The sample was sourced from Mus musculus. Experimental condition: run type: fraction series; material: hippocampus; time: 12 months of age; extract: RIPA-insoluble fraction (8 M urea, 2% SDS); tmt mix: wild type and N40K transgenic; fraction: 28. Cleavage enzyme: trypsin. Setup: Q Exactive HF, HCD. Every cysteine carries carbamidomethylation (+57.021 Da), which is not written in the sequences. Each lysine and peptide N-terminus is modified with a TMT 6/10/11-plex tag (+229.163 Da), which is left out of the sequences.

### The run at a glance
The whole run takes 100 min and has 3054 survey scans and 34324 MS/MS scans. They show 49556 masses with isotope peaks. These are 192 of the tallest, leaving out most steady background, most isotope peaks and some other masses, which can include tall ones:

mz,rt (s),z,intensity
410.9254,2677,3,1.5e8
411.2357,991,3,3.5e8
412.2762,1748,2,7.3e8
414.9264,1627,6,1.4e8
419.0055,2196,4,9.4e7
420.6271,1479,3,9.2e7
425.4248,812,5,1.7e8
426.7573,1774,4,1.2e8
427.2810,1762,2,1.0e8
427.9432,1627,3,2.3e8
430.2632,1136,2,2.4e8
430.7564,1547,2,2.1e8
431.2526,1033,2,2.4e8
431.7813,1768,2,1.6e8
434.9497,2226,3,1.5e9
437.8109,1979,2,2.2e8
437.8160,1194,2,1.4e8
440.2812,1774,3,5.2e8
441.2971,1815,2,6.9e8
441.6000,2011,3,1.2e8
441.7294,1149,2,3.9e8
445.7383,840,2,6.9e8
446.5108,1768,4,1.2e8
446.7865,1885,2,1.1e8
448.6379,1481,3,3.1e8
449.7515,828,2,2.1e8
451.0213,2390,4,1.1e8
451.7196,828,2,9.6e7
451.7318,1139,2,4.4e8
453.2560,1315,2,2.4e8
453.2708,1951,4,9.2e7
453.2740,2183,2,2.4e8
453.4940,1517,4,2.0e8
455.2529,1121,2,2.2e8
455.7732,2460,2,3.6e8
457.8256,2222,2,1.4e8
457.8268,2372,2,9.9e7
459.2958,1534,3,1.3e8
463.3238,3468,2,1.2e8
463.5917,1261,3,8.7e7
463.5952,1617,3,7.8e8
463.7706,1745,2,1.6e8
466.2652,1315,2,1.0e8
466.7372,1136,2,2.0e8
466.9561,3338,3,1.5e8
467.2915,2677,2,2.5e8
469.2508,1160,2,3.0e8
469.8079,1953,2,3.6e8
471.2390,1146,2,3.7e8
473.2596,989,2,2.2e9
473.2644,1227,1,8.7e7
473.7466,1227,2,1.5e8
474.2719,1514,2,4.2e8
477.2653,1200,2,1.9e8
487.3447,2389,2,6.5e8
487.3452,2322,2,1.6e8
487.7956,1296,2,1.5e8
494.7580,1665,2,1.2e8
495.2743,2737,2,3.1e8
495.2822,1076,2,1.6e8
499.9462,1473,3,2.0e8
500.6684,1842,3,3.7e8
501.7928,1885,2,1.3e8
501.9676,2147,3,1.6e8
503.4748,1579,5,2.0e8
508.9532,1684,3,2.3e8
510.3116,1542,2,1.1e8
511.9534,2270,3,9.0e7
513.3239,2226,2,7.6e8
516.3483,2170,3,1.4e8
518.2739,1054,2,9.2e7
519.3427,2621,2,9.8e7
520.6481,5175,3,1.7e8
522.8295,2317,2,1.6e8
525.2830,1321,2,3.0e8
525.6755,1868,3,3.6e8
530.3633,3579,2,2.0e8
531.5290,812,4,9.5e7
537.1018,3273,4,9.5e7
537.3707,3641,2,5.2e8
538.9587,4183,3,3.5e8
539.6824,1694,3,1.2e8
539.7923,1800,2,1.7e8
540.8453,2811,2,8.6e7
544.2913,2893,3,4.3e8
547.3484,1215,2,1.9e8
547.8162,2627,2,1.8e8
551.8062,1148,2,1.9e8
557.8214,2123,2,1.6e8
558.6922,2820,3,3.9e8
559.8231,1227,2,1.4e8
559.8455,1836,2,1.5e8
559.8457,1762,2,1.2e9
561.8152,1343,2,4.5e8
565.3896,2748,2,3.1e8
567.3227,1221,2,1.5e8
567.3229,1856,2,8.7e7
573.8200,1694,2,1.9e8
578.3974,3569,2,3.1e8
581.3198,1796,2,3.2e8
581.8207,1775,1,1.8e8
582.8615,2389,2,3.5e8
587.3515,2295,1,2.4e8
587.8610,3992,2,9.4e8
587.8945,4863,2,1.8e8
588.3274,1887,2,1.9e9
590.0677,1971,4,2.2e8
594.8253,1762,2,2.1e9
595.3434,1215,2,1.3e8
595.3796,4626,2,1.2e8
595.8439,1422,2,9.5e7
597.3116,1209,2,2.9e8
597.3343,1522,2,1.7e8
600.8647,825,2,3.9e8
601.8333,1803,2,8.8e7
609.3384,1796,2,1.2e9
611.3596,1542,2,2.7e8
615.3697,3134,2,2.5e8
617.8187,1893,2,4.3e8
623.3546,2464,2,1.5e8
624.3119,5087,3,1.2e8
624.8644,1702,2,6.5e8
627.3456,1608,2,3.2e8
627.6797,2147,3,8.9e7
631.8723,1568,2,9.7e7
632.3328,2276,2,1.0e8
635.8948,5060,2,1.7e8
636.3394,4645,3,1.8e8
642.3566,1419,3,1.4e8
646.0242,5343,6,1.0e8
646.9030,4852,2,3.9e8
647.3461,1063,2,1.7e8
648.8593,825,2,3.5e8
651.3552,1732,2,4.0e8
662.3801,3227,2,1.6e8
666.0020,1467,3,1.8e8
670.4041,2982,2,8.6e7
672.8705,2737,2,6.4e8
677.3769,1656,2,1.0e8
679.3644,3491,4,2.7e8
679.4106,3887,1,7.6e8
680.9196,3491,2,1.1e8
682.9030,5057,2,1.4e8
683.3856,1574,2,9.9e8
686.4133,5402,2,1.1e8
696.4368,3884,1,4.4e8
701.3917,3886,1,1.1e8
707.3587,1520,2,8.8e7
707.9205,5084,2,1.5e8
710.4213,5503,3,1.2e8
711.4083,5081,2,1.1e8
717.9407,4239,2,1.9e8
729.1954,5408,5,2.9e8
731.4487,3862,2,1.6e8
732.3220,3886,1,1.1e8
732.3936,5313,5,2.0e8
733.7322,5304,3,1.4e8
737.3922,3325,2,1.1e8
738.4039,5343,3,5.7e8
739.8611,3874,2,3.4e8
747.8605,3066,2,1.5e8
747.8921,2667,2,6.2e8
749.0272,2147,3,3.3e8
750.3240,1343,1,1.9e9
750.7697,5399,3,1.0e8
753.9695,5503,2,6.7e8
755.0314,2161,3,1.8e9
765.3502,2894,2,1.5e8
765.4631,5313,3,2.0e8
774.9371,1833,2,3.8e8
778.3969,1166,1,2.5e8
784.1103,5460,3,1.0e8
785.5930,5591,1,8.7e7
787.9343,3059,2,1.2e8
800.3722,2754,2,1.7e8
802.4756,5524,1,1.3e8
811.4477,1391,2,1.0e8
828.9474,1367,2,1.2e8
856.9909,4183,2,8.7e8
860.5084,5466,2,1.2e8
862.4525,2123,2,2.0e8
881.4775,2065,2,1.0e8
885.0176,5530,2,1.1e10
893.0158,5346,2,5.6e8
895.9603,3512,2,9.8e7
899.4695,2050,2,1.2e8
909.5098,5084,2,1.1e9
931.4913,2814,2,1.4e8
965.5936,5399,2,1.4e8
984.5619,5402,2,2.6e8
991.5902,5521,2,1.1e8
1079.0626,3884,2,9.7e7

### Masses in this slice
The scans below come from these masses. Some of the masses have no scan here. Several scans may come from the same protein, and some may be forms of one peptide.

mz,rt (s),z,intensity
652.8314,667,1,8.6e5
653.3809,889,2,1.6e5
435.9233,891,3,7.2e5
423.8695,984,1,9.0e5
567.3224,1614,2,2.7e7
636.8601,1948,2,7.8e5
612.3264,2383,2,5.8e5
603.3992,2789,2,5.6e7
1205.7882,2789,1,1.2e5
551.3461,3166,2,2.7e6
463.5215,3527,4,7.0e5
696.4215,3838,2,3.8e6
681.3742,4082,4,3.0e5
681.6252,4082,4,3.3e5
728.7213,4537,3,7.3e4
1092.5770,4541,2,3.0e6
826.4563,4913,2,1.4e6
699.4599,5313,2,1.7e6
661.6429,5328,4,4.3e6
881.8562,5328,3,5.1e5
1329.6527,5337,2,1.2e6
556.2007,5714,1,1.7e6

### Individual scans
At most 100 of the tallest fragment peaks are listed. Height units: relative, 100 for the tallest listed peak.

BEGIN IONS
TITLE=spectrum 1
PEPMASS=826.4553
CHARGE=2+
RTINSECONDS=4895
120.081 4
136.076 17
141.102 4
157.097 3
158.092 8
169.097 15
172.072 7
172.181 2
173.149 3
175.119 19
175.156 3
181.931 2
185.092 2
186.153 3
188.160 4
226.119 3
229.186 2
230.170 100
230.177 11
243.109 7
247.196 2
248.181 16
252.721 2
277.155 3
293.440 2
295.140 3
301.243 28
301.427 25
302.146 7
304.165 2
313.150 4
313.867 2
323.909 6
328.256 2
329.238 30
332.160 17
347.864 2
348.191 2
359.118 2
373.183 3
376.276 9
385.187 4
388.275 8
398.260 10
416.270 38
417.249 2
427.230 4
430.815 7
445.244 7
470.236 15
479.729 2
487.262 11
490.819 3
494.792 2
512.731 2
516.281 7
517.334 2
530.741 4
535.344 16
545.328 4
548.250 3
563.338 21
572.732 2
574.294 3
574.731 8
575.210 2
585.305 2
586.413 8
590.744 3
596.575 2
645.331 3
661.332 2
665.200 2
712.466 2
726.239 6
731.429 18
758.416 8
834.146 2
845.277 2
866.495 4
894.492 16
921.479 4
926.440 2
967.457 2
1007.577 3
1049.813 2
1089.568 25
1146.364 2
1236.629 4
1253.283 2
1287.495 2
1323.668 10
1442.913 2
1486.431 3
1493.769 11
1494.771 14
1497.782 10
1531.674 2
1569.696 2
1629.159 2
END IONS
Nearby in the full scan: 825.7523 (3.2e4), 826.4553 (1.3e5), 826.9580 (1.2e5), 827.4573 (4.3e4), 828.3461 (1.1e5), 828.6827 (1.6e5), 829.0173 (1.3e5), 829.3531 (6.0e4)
Interpretation: VSFPAYLASPAGSR (prob. 0.99)
Ions assigned: 230.170 is cleaved tag; 416.270 is b2; 329.238 is b1; 301.243 is a1; 1089.568 is y11; 563.338 is b3; 175.119 is y1; 731.429 is b5; 136.076 is Imm-Y; 332.160 is internal-SFP; 894.492 is b6; 535.344 is a3; 470.236 is y5-NH3; 169.097 is internal-PA; 487.262 is y5; 398.260 is b2-H2O; 1323.668 is y13; 158.092 is y1-NH3; 388.275 is a2; 758.416 is y8; 516.281 is internal-PAYLA; 445.244 is internal-PAYL; 302.146 is y3-NH3; 120.081 is Imm-F; 921.479 is y9; 866.495 is a6; 141.102 is internal-PA-CO; 313.150 is internal-SPAG; 1236.629 is y12; 545.328 is b3-H2O; 574.294 is y6; 645.331 is y7; 226.119 is internal-PAG; 1007.577 is b7; 157.097 is internal-SP-CO; 373.183 is y4-NH3; 277.155 is internal-YL; 348.191 is internal-AYL; 185.092 is internal-SP

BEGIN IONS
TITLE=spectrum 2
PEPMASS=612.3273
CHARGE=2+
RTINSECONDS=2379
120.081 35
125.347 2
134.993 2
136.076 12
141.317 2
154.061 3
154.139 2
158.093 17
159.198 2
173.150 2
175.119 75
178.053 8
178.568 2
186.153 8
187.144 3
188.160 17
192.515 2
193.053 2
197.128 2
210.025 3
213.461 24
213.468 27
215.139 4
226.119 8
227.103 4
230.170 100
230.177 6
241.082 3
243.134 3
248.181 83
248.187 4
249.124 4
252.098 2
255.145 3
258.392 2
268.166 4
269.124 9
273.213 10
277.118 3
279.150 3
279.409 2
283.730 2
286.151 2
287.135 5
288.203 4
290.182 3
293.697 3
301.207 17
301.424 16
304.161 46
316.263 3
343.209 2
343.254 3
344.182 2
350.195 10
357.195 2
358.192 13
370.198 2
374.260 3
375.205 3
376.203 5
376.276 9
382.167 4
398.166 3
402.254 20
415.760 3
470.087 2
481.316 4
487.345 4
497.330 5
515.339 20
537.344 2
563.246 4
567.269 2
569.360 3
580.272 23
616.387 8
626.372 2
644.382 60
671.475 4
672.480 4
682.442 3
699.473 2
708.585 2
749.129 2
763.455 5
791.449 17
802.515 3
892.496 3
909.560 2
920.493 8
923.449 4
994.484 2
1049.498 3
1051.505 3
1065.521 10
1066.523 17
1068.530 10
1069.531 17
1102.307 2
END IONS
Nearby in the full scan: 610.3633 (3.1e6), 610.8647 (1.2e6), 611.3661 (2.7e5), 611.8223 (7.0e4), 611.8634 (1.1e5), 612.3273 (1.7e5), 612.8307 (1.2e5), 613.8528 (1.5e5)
Interpretation: ATLEFEER (prob. 0.99)
Ions assigned: 230.170 is cleaved tag; 175.119 is y1; 644.382 is b4; 304.161 is y2; 120.081 is Imm-F; 580.272 is y4; 515.339 is b3; 402.254 is b2; 158.093 is y1-NH3; 301.207 is b1; 791.449 is b5; 273.213 is a1; 616.387 is a4; 920.493 is b6; 287.135 is y2-NH3; 763.455 is a5; 497.330 is b3-H2O; 487.345 is a3; 923.449 is y7; 563.246 is y4-NH3; 892.496 is a6; 374.260 is a2; 344.182 is internal-TLE; 286.151 is y2-H2O; 626.372 is b4-H2O

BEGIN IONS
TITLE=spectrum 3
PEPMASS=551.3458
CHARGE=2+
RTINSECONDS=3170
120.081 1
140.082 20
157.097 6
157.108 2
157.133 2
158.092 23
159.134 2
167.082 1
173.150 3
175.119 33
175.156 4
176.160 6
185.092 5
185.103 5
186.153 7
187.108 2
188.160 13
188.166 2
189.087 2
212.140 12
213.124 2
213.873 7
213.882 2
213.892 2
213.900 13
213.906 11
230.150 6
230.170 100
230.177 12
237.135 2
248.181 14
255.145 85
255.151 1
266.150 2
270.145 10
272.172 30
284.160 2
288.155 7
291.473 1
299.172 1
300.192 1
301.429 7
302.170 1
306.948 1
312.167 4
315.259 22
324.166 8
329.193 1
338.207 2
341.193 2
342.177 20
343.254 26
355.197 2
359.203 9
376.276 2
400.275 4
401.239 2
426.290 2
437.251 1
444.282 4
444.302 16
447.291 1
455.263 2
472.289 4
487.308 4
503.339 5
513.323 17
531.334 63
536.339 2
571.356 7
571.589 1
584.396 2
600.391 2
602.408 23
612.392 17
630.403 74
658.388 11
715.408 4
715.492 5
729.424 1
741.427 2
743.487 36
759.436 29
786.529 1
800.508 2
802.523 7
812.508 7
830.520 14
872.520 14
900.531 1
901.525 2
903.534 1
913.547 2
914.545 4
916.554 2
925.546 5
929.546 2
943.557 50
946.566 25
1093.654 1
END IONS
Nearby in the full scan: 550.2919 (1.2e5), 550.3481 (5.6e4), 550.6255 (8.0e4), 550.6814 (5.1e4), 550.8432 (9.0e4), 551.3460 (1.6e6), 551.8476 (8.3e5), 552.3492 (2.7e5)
Interpretation: LTSVLSPR (prob. 0.99)
Ions assigned: 230.170 is cleaved tag; 255.145 is y2-NH3; 630.403 is b4; 531.334 is b3; 743.487 is b5; 175.119 is y1; 272.172 is y2; 759.436 is y7; 343.254 is b1; 158.092 is y1-NH3; 602.408 is a4; 315.259 is a1; 342.177 is y3-NH3; 513.323 is b3-H2O; 612.392 is b4-H2O; 444.302 is b2; 830.520 is b6; 658.388 is y6; 270.145 is internal-TSV-H2O; 359.203 is y3; 802.523 is a6; 812.508 is b6-H2O; 571.356 is y5; 288.155 is internal-TSV; 157.097 is internal-SP-CO; 185.092 is internal-SP; 715.492 is a5; 503.339 is a3; 472.289 is y4; 455.263 is y4-NH3; 341.193 is y3-H2O; 401.239 is internal-TSVL; 426.290 is b2-H2O; 189.087 is internal-TS; 157.108 is y1-H2O; 187.108 is internal-SV; 741.427 is y7-H2O; 300.192 is internal-SVL; 167.082 is internal-SP-H2O

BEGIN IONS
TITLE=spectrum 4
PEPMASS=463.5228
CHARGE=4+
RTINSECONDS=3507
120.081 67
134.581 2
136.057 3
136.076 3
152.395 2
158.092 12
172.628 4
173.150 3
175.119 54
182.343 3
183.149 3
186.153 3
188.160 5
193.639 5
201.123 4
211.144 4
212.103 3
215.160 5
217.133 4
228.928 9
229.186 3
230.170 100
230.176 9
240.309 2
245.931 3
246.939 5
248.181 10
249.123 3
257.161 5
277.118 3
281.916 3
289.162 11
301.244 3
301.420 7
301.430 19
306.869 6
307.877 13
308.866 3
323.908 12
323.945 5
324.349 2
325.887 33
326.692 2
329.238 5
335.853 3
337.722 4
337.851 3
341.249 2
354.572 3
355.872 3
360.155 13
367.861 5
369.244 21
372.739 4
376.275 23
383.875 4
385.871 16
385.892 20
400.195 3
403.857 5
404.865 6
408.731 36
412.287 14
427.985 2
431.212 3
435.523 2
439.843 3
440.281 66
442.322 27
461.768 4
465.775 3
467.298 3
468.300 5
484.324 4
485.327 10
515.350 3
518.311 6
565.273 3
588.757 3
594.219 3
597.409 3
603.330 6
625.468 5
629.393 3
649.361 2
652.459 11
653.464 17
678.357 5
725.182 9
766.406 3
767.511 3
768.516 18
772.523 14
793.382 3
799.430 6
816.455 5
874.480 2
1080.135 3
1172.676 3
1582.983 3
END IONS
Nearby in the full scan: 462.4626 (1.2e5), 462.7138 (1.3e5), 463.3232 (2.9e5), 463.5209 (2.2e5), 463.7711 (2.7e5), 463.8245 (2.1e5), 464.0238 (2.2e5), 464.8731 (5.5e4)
Interpretation: RAPFDLFENRK (prob. 0.85)
Ions assigned: 230.170 is cleaved tag; 120.081 is Imm-F; 440.281 is b2-NH3; 408.731 is b5^2; 376.275 is y1; 360.155 is internal-PFD; 603.330 is b8^2; 799.430 is b5-NH3; 518.311 is y6^2; 193.639 is b1^2; 816.455 is b5; 461.768 is y5^2; 515.350 is y2-NH3; 629.393 is y3-NH3; 400.195 is internal-ENR; 649.361 is y8^2

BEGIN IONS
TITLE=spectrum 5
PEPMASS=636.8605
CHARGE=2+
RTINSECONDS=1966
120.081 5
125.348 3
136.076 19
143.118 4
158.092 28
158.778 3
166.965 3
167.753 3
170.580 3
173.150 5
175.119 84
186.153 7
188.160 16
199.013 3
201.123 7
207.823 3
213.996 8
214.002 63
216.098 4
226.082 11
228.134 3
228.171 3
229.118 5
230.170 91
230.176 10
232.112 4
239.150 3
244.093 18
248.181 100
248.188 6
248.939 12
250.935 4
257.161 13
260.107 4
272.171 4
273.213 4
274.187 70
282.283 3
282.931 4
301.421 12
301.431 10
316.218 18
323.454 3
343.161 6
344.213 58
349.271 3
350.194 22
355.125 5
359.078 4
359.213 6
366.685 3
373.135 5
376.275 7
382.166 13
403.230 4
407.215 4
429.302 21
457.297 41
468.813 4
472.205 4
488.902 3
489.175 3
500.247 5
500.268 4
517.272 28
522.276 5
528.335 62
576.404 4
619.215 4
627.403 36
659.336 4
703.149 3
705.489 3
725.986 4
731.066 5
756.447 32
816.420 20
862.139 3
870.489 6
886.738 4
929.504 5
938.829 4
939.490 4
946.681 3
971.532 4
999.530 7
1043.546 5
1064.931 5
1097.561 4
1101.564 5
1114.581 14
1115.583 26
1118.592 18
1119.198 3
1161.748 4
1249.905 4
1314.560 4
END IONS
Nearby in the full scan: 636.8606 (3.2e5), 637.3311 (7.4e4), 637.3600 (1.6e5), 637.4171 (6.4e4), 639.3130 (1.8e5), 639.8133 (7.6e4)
Interpretation: NIAVENEVR (prob. 0.99)
Ions assigned: 230.170 is cleaved tag; 175.119 is y1; 274.187 is y2; 528.335 is b3; 344.213 is b1; 457.297 is b2; 627.403 is b4; 756.447 is b5; 158.092 is y1-NH3; 517.272 is y4; 429.302 is a2; 816.420 is y7; 244.093 is internal-EN; 316.218 is a1; 257.161 is y2-NH3; 226.082 is internal-EN-H2O; 999.530 is b7; 201.123 is internal-VE-CO; 343.161 is internal-VEN; 870.489 is b6; 355.125 is internal-ENE-H2O; 373.135 is internal-ENE; 929.504 is y8; 229.118 is internal-VE; 500.247 is y4-NH3; 472.205 is internal-VENE; 216.098 is internal-EN-CO; 971.532 is a7; 403.230 is y3

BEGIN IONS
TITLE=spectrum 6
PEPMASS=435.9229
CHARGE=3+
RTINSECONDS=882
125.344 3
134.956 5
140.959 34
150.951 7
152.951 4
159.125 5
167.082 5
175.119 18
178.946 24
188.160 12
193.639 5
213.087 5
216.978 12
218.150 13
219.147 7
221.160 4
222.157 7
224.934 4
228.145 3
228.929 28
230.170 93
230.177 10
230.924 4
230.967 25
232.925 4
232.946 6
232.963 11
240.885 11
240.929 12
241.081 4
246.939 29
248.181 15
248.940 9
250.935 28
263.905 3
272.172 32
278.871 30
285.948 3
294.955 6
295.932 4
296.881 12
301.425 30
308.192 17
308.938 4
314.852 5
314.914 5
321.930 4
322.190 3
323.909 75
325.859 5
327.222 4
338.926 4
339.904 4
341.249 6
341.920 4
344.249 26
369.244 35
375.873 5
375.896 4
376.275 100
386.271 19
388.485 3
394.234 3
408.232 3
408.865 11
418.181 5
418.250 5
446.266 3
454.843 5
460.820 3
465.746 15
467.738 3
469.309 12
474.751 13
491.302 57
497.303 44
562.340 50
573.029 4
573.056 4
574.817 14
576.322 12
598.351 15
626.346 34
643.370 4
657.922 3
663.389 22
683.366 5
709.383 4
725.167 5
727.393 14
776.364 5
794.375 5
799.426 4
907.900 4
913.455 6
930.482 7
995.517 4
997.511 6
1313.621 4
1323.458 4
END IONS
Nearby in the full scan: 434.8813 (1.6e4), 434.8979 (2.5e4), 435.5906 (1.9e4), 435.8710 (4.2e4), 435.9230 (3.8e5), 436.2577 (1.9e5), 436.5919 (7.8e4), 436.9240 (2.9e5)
Interpretation: RQETADK (prob. 0.95)
Ions assigned: 376.275 is y1; 230.170 is cleaved tag; 491.302 is y2; 562.340 is y3; 497.303 is b2-NH3; 626.346 is b3-NH3; 663.389 is y4; 386.271 is b1; 465.746 is b6^2; 727.393 is b4-NH3; 930.482 is b6; 913.455 is b6-NH3; 193.639 is b1^2; 643.370 is b3; 408.232 is b5^2; 322.190 is b3^2

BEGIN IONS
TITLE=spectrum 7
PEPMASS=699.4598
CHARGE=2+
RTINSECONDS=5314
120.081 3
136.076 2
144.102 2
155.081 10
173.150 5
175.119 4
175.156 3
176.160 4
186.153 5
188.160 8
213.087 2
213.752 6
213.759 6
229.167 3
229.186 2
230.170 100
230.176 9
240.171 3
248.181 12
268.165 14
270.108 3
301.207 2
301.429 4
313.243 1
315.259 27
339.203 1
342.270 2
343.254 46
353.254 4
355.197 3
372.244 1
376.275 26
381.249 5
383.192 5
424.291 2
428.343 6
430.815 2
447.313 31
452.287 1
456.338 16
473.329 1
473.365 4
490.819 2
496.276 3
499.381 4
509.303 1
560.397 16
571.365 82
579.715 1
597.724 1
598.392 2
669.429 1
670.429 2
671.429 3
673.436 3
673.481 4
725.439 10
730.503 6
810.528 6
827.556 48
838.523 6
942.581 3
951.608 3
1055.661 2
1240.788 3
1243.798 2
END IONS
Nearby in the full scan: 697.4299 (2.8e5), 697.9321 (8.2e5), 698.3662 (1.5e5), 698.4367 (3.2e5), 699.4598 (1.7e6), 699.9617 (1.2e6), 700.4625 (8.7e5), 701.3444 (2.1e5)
Interpretation: LLDPGIIAK (prob. 0.99)
Ions assigned: 230.170 is cleaved tag; 571.365 is b3; 827.556 is y6; 343.254 is b1; 447.313 is y2; 315.259 is a1; 376.275 is y1; 560.397 is y3; 456.338 is b2; 268.165 is internal-PGI; 155.081 is internal-PG; 725.439 is b5; 428.343 is a2; 838.523 is b6; 810.528 is y6-NH3; 730.503 is y5; 381.249 is internal-PGII; 383.192 is internal-LDPG; 673.481 is y4; 942.581 is y7; 951.608 is b7; 270.108 is internal-DPG; 213.087 is internal-DP; 1055.661 is y8; 452.287 is internal-PGIIA

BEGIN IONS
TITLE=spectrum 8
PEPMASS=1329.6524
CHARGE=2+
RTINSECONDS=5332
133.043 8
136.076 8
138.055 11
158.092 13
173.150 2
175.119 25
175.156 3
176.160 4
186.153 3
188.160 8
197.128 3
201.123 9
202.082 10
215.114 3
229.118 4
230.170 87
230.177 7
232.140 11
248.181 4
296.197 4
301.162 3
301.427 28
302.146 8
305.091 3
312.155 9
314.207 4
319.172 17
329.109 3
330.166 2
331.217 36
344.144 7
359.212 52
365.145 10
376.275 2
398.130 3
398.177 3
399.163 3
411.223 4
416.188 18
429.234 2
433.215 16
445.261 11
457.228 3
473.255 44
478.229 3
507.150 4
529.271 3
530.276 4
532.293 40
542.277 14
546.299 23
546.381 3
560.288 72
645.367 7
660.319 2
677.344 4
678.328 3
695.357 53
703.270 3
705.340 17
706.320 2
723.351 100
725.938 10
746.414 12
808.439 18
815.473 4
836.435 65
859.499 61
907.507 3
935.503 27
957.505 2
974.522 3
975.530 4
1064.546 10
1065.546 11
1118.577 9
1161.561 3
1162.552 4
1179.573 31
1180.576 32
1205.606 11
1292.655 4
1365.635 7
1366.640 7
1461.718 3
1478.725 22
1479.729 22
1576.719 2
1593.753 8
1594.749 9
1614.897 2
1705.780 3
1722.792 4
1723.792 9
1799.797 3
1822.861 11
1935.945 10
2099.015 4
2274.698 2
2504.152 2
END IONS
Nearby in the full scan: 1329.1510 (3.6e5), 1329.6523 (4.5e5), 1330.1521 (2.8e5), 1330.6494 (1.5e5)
Interpretation: ENSYIVEDICSGSDLTVINSGR isolated at M+1 (prob. 0.99)
Ions assigned: 723.351 is b4; 230.170 is cleaved tag; 560.288 is b3; 836.435 is b5; 859.499 is y8; 695.357 is a4; 359.212 is b1; 473.255 is b2; 532.293 is a3; 331.217 is a1; 1180.576 is b8 iso1; 1179.573 is b8; 935.503 is b6; 175.119 is y1; 546.299 is y5; 1479.729 is y14 iso1; 1478.725 is y14; 808.439 is a5; 416.188 is y4-NH3; 705.340 is b4-H2O; 319.172 is y3; 433.215 is y4; 542.277 is b3-H2O; 158.092 is y1-NH3; 746.414 is y7; 1205.606 is y12; 232.140 is y2; 1065.546 is b7 iso1; 445.261 is a2; 365.145 is internal-NSY; 202.082 is internal-NS; 1064.546 is b7; 1594.749 is y15 iso1; 201.123 is internal-TV; 1118.577 is y11; 1723.792 is y16 iso1; 312.155 is internal-DLT-H2O; 1593.753 is y15; 136.076 is Imm-Y; 133.043 is Imm-C(cam); 302.146 is y3-NH3; 645.367 is y6; 1366.640 is y13 iso1; 344.144 is internal-VED; 1365.635 is y13; 1162.552 is b8-NH3; 229.118 is internal-VE; 1722.792 is y16; 296.197 is internal-LTV-H2O; 530.276 is y5-NH3 iso1; 1292.655 is b9; 975.530 is y9 iso1; 314.207 is internal-LTV; 529.271 is y5-NH3; 974.522 is y9; 215.114 is y2-NH3; 1705.780 is y16-NH3; 305.091 is internal-CSG; 457.228 is internal-IVED; 301.162 is y3-H2O; 907.507 is a6; 478.229 is internal-NSYI; 1161.561 is b8-H2O; 706.320 is b4-NH3; 1576.719 is y15-NH3; 330.166 is internal-DLT; 429.234 is internal-DLTV; 957.505 is y9-NH3

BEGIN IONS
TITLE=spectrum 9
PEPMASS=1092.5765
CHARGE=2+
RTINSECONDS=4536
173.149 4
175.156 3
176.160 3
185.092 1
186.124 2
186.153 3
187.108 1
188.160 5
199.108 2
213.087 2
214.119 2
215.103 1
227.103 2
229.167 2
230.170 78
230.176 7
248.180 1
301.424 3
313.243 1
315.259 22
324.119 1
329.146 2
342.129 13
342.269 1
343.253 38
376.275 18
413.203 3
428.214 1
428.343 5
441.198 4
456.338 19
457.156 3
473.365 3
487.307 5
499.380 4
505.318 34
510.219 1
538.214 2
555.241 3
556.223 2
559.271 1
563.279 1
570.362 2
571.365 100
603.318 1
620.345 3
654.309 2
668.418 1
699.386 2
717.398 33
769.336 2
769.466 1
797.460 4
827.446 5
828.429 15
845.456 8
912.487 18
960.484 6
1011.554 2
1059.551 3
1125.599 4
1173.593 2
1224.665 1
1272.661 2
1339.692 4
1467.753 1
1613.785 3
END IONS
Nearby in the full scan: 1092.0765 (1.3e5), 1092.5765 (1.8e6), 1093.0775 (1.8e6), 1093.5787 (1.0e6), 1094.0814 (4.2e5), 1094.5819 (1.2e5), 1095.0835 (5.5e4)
Interpretation: LLDPEDVNVDQPDEK (prob. 0.99)
Ions assigned: 571.365 is b3; 230.170 is cleaved tag; 343.253 is b1; 505.318 is y2; 717.398 is y4; 315.259 is a1; 456.338 is b2; 376.275 is y1; 912.487 is b6; 828.429 is y5-NH3; 342.129 is internal-DPE; 845.456 is y5; 960.484 is y6; 827.446 is y5-H2O; 428.343 is a2; 487.307 is y2-H2O; 1125.599 is b8; 441.198 is internal-PEDV; 1339.692 is b10; 797.460 is b5; 1613.785 is y12; 457.156 is internal-DPED; 555.241 is internal-PEDVN; 620.345 is y3; 1059.551 is y7; 654.309 is internal-PEDVNV; 1011.554 is b7; 1173.593 is y8; 227.103 is internal-PE; 214.119 is internal-VN; 1272.661 is y9; 329.146 is internal-DVN; 186.124 is internal-VN-CO; 213.087 is internal-DP; 199.108 is internal-PE-CO; 699.386 is y4-H2O; 1467.753 is b11; 324.119 is internal-DPE-H2O; 769.466 is a5; 603.318 is y3-NH3; 1224.665 is b9; 668.418 is b4; 215.103 is internal-DV; 428.214 is internal-DVNV; 185.092 is internal-DP-CO; 187.108 is internal-DV-CO

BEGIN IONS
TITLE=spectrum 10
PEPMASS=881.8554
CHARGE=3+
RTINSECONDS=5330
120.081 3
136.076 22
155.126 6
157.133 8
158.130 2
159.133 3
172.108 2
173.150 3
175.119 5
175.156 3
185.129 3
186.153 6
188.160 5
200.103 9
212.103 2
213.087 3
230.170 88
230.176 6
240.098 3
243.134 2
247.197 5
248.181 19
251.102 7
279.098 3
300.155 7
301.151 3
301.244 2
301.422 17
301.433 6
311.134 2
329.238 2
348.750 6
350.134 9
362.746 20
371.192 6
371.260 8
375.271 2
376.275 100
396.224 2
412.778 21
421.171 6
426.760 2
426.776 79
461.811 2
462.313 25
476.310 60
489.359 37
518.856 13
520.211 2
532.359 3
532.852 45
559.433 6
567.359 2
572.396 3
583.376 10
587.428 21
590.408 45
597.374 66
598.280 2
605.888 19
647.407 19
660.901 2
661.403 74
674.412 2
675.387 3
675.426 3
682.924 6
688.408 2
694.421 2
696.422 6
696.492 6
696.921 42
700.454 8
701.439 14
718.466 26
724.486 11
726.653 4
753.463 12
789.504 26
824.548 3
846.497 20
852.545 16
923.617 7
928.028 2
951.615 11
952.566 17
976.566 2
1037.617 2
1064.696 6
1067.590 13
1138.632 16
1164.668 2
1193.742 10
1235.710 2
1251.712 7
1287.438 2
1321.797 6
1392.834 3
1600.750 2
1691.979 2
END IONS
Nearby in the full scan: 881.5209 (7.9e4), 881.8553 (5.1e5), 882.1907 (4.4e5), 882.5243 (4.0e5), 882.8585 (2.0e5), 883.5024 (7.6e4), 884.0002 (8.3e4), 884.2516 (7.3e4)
Interpretation: KHQVLEQALADYAQTIK (prob. 0.99)
Ions assigned: 376.275 is y1; 230.170 is cleaved tag; 426.776 is b3^2; 661.403 is b7^2; 597.374 is b6^2; 476.310 is b4^2; 590.408 is y3; 532.852 is b5^2; 696.921 is b8^2; 489.359 is y2; 718.466 is y4; 789.504 is y5; 136.076 is Imm-Y; 587.428 is b1; 846.497 is b11^2; 362.746 is b2^2; 952.566 is y6; 852.545 is b3; 1138.632 is y8; 701.439 is y4-NH3; 1067.590 is y7; 753.463 is b9^2; 724.486 is b2; 951.615 is b4; 1193.742 is b6; 200.103 is internal-QA; 350.134 is internal-ADY; 157.133 is internal-AL-CO; 700.454 is y4-H2O; 300.155 is internal-LAD; 251.102 is internal-DY-CO; 923.617 is a4; 1251.712 is y9; 559.433 is a1; 1064.696 is b5; 696.492 is a2; 1321.797 is b7; 421.171 is internal-ADYA; 371.192 is internal-LEQ; 572.396 is y3-H2O; 185.129 is internal-AL; 1392.834 is b8; 301.151 is internal-AQT; 824.548 is a3; 279.098 is internal-DY; 688.408 is b8-NH3^2; 243.134 is internal-LE; 1691.979 is b11; 928.028 is b12^2; 172.108 is internal-QA-CO

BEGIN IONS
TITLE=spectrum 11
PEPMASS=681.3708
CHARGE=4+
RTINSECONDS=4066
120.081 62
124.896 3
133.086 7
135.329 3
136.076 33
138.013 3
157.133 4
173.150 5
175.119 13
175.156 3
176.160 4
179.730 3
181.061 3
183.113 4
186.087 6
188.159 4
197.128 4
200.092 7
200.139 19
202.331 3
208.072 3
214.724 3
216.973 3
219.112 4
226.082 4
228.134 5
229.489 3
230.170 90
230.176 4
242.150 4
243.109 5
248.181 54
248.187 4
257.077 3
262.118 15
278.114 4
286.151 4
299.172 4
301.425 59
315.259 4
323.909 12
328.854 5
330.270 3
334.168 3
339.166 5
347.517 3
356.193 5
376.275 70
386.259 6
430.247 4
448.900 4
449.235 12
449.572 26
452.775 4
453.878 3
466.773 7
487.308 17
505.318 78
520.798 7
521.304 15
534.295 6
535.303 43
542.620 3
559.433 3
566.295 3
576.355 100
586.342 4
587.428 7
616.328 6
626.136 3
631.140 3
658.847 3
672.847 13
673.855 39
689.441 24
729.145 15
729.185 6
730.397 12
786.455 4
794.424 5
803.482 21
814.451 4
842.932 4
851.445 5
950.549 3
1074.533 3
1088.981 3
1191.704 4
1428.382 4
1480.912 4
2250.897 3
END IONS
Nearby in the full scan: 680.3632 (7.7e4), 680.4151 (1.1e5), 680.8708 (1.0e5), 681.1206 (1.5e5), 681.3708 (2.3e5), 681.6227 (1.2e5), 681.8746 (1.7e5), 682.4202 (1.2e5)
Interpretation: KCNAHYNLQNAFNLAEK (prob. 0.99)
Ions assigned: 576.355 is y3; 230.170 is cleaved tag; 505.318 is y2; 376.275 is y1; 120.081 is Imm-F; 535.303 is b5^2; 673.855 is b7^2; 136.076 is Imm-Y; 449.572 is b7^3; 689.441 is y4; 803.482 is y5; 200.139 is internal-NL-CO; 487.308 is y2-H2O; 262.118 is internal-FN; 730.397 is b8^2; 466.773 is b4^2; 587.428 is b1; 186.087 is internal-NA; 851.445 is b10^2; 356.193 is internal-NLQ; 243.109 is internal-QN; 228.134 is internal-NL; 794.424 is b9^2; 278.114 is internal-YN; 786.455 is y5-NH3; 242.150 is internal-LQ; 842.932 is b10-NH3^2; 299.172 is internal-NLA; 219.112 is internal-AF; 950.549 is y6; 559.433 is a1

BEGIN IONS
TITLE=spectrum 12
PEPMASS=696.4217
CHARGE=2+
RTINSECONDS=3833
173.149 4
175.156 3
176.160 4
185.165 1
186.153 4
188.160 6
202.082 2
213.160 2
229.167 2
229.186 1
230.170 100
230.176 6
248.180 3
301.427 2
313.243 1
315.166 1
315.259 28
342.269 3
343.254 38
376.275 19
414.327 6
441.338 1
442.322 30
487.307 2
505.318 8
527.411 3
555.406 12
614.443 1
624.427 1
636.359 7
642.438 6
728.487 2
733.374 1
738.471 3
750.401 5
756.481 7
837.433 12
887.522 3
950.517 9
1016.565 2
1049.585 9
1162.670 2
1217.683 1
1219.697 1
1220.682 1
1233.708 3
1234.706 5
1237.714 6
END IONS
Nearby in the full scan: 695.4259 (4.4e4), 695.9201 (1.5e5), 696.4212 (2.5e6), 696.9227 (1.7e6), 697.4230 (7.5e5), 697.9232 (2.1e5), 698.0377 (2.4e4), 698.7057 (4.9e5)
Interpretation: IVLSNMEK (prob. 0.99)
Ions assigned: 230.170 is cleaved tag; 343.254 is b1; 442.322 is b2; 315.259 is a1; 376.275 is y1; 837.433 is y5; 555.406 is b3; 950.517 is y6; 1049.585 is y7; 505.318 is y2; 756.481 is b5; 636.359 is y3; 642.438 is b4; 414.327 is a2; 750.401 is y4; 738.471 is b5-H2O; 887.522 is b6; 527.411 is a3; 1016.565 is b7; 728.487 is a5; 487.307 is y2-H2O; 213.160 is internal-VL; 202.082 is internal-SN; 185.165 is internal-VL-CO; 624.427 is b4-H2O; 315.166 is internal-LSN; 733.374 is y4-NH3; 614.443 is a4

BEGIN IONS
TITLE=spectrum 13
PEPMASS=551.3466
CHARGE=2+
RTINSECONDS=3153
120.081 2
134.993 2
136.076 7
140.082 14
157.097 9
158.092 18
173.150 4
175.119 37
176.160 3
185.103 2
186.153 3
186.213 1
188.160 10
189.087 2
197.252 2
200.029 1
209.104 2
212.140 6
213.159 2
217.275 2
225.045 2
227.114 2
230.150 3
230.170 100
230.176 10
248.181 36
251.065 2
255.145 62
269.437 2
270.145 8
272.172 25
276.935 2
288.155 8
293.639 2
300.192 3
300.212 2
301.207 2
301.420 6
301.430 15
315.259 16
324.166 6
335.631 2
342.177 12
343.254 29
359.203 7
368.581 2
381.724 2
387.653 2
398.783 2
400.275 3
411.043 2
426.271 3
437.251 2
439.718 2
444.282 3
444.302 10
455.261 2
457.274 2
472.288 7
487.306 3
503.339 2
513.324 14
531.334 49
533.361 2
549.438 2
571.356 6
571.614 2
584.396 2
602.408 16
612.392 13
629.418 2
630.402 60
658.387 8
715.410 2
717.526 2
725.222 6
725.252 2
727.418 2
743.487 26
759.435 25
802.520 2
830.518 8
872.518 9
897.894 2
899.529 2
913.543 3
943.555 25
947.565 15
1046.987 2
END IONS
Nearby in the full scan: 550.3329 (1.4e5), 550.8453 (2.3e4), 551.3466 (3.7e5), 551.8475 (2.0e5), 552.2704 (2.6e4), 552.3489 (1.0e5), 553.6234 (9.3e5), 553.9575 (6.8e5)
Same precursor as scan 3 and at about the same time. Shared peaks include scan 3's b6, y1, y2, y3, y4, y5, y6 and y7.
Interpretation: LTSVLSPR (prob. 0.99)
Ions assigned: 230.170 is cleaved tag; 255.145 is y2-NH3; 630.402 is b4; 531.334 is b3; 175.119 is y1; 343.254 is b1; 743.487 is b5; 759.435 is y7; 272.172 is y2; 158.092 is y1-NH3; 315.259 is a1; 602.408 is a4; 513.324 is b3-H2O; 612.392 is b4-H2O; 342.177 is y3-NH3; 444.302 is b2; 270.145 is internal-TSV-H2O; 658.387 is y6; 830.518 is b6; 288.155 is internal-TSV; 472.288 is y4; 359.203 is y3; 571.356 is y5; 300.192 is internal-SVL; 455.261 is y4-NH3; 503.339 is a3; 802.520 is a6; 213.159 is internal-VL; 189.087 is internal-TS

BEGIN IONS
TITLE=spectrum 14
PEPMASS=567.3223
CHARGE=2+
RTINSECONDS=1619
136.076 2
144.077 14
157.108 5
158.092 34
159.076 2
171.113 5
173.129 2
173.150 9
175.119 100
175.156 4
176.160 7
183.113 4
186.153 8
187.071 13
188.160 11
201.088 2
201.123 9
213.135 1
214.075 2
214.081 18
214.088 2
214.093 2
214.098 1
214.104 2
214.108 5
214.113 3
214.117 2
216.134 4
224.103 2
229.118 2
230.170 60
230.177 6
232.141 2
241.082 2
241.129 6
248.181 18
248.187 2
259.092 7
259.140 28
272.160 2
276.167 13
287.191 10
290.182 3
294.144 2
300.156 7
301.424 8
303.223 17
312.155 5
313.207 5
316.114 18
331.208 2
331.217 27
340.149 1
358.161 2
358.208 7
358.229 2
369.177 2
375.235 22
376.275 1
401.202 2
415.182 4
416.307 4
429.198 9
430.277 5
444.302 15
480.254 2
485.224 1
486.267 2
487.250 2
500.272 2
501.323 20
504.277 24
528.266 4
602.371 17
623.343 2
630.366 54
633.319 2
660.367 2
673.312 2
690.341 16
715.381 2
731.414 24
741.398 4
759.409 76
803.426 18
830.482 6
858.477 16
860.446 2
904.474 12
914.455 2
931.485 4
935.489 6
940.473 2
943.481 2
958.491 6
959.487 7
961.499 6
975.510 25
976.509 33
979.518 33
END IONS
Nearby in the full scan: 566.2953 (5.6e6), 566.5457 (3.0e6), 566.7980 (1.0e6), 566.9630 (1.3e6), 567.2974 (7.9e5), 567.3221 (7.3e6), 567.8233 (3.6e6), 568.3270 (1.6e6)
Interpretation: TLGEEVTR (prob. 0.99)
Ions assigned: 175.119 is y1; 759.409 is b5; 230.170 is cleaved tag; 630.366 is b4; 158.092 is y1-NH3; 259.140 is y2-NH3; 331.217 is b1; 504.277 is y4; 731.414 is a5; 375.235 is y3; 501.323 is b3; 803.426 is y7; 316.114 is internal-GEE; 602.371 is a4; 303.223 is a1; 858.477 is b6; 690.341 is y6; 444.302 is b2; 276.167 is y2; 187.071 is internal-GE; 429.198 is internal-LGEE; 201.123 is internal-VT; 300.156 is internal-LGE; 259.092 is internal-EE; 358.208 is y3-NH3; 830.482 is a6; 157.108 is y1-H2O; 171.113 is internal-LG; 416.307 is a2; 415.182 is internal-GEEV; 741.398 is b5-H2O; 183.113 is internal-VT-H2O; 241.082 is internal-EE-H2O; 159.076 is internal-GE-CO; 229.118 is internal-EV; 358.161 is internal-EEV; 633.319 is y5; 673.312 is y6-NH3; 486.267 is y4-H2O; 173.129 is internal-VT-CO; 487.250 is y4-NH3; 340.149 is internal-EEV-H2O

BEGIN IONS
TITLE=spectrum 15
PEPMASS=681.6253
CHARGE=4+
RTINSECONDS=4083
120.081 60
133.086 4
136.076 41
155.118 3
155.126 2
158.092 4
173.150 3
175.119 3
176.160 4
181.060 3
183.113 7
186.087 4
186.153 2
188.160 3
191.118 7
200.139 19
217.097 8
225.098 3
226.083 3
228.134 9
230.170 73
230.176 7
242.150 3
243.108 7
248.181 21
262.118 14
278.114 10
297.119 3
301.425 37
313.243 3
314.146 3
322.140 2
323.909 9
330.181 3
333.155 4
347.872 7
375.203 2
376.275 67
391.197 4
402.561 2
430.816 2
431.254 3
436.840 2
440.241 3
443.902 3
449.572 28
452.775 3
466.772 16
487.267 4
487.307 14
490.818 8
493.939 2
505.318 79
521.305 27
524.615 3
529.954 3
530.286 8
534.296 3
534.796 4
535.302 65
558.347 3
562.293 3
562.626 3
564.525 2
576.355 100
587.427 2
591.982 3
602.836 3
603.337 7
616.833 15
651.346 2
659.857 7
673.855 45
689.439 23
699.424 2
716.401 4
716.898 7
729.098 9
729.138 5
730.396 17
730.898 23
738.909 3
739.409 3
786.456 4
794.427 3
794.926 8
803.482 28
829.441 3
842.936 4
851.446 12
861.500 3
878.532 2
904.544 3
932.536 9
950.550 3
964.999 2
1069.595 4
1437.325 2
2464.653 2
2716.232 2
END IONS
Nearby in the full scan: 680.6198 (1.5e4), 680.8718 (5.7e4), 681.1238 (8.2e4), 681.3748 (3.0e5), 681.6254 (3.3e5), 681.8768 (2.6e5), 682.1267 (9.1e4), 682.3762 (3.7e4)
Interpretation: KCNAHYNLQNAFNLAEK isolated at M+1 (prob. 0.99)
Ions assigned: 576.355 is y3; 505.318 is y2; 230.170 is cleaved tag; 376.275 is y1; 535.302 is b5^2; 120.081 is Imm-F; 673.855 is b7^2; 136.076 is Imm-Y; 803.482 is y5; 449.572 is b7^3; 730.898 is b8^2 iso1; 689.439 is y4; 200.139 is internal-NL-CO; 730.396 is b8^2; 466.772 is b4^2; 616.833 is b6^2; 262.118 is internal-FN; 487.307 is y2-H2O; 851.446 is b10^2; 278.114 is internal-YN; 228.134 is internal-NL; 932.536 is b4; 530.286 is b9^3 iso1; 794.926 is b9^2 iso1; 243.108 is internal-QN; 186.087 is internal-NA; 158.092 is internal-NA-CO; 333.155 is internal-NAF; 786.456 is y5-NH3; 487.267 is b8^3; 1069.595 is b5; 391.197 is internal-YNL; 842.936 is b10-NH3^2; 794.427 is b9^2; 431.254 is b3^2; 904.544 is a4; 242.150 is internal-LQ; 950.550 is y6; 861.500 is b3; 529.954 is b9^3; 314.146 is internal-QNA; 558.347 is y3-H2O; 587.427 is b1; 375.203 is internal-FNL

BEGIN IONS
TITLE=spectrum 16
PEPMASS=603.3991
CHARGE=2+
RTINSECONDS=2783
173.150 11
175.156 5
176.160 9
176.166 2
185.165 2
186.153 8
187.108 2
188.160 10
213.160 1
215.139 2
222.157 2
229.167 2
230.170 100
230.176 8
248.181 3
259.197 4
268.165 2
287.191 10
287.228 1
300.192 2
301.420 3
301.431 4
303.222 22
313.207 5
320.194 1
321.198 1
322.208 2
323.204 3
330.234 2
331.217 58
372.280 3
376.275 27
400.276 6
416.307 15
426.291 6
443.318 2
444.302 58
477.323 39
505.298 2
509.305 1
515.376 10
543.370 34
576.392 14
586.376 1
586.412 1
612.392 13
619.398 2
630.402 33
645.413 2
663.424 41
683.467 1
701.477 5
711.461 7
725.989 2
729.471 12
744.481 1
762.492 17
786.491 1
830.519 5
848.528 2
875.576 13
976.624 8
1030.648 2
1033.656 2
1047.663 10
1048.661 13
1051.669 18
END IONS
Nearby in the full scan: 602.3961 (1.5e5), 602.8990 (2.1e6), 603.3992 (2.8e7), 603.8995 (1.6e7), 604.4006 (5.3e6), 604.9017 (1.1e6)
Interpretation: TLVSVTK (prob. 0.99)
Ions assigned: 230.170 is cleaved tag; 444.302 is b2; 331.217 is b1; 663.424 is y4; 477.323 is y2; 543.370 is b3; 630.402 is b4; 376.275 is y1; 303.222 is a1; 762.492 is y5; 416.307 is a2; 576.392 is y3; 875.576 is y6; 612.392 is b4-H2O; 729.471 is b5; 515.376 is a3; 711.461 is b5-H2O; 426.291 is b2-H2O; 830.519 is b6; 701.477 is a5; 185.165 is internal-LV-CO; 300.192 is internal-LVS; 187.108 is internal-VS; 645.413 is y4-H2O; 213.160 is internal-LV; 744.481 is y5-H2O

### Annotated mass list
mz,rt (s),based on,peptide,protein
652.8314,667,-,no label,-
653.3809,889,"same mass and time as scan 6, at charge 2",RQETADK,Sptbn2
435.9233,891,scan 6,RQETADK,Sptbn2
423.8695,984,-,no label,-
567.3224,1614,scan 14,TLGEEVTR,Sptbn2
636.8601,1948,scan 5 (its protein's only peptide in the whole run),NIAVENEVR,Ashwin (Q922M7) (rests on one peptide)
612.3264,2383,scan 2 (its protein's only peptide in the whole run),ATLEFEER,Ssh2 (rests on one peptide)
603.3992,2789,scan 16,TLVSVTK,Hsp90aa1
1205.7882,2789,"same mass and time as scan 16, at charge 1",TLVSVTK,Hsp90aa1
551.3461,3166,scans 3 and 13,LTSVLSPR,Arhgef17
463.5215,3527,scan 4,RAPFDLFENRK,Hsp90aa1
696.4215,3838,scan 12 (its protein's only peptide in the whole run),IVLSNMEK,Impa1 (rests on one peptide)
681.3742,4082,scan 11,KCNAHYNLQNAFNLAEK,Sptbn2
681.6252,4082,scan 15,KCNAHYNLQNAFNLAEK isolated at M+1,Sptbn2
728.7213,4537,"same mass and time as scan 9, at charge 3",LLDPEDVNVDQPDEK,Sptbn2
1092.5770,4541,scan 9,LLDPEDVNVDQPDEK,Sptbn2
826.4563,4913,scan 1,VSFPAYLASPAGSR,Arhgef17
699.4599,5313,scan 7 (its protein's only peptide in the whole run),LLDPGIIAK,Nudt16 (rests on one peptide)
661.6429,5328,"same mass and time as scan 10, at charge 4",KHQVLEQALADYAQTIK,Sptbn2
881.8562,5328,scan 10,KHQVLEQALADYAQTIK,Sptbn2
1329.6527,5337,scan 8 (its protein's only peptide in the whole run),ENSYIVEDICSGSDLTVINSGR isolated at M+1,Plppr4 (rests on one peptide)
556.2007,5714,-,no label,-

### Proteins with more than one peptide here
- Scans 1, 3 and 13: 2 peptides of Rho guanine nucleotide exchange factor 17 (Arhgef17, Q80U35). These scans cover residues 369-382 and 901-908 of its 2057 residues.
- Scans 4 and 16: 2 peptides of Heat shock protein HSP 90-alpha (Hsp90aa1, P07901). These scans cover residues 347-357 and 541-547 of its 733 residues.
- Scans 6, 9, 10, 11, 14 and 15: 5 peptides of Spectrin beta chain (Sptbn2, Q68FG2). These scans cover residues 230-246, 253-267, 1126-1133, 1629-1645 and 1995-2001 of its 2388 residues.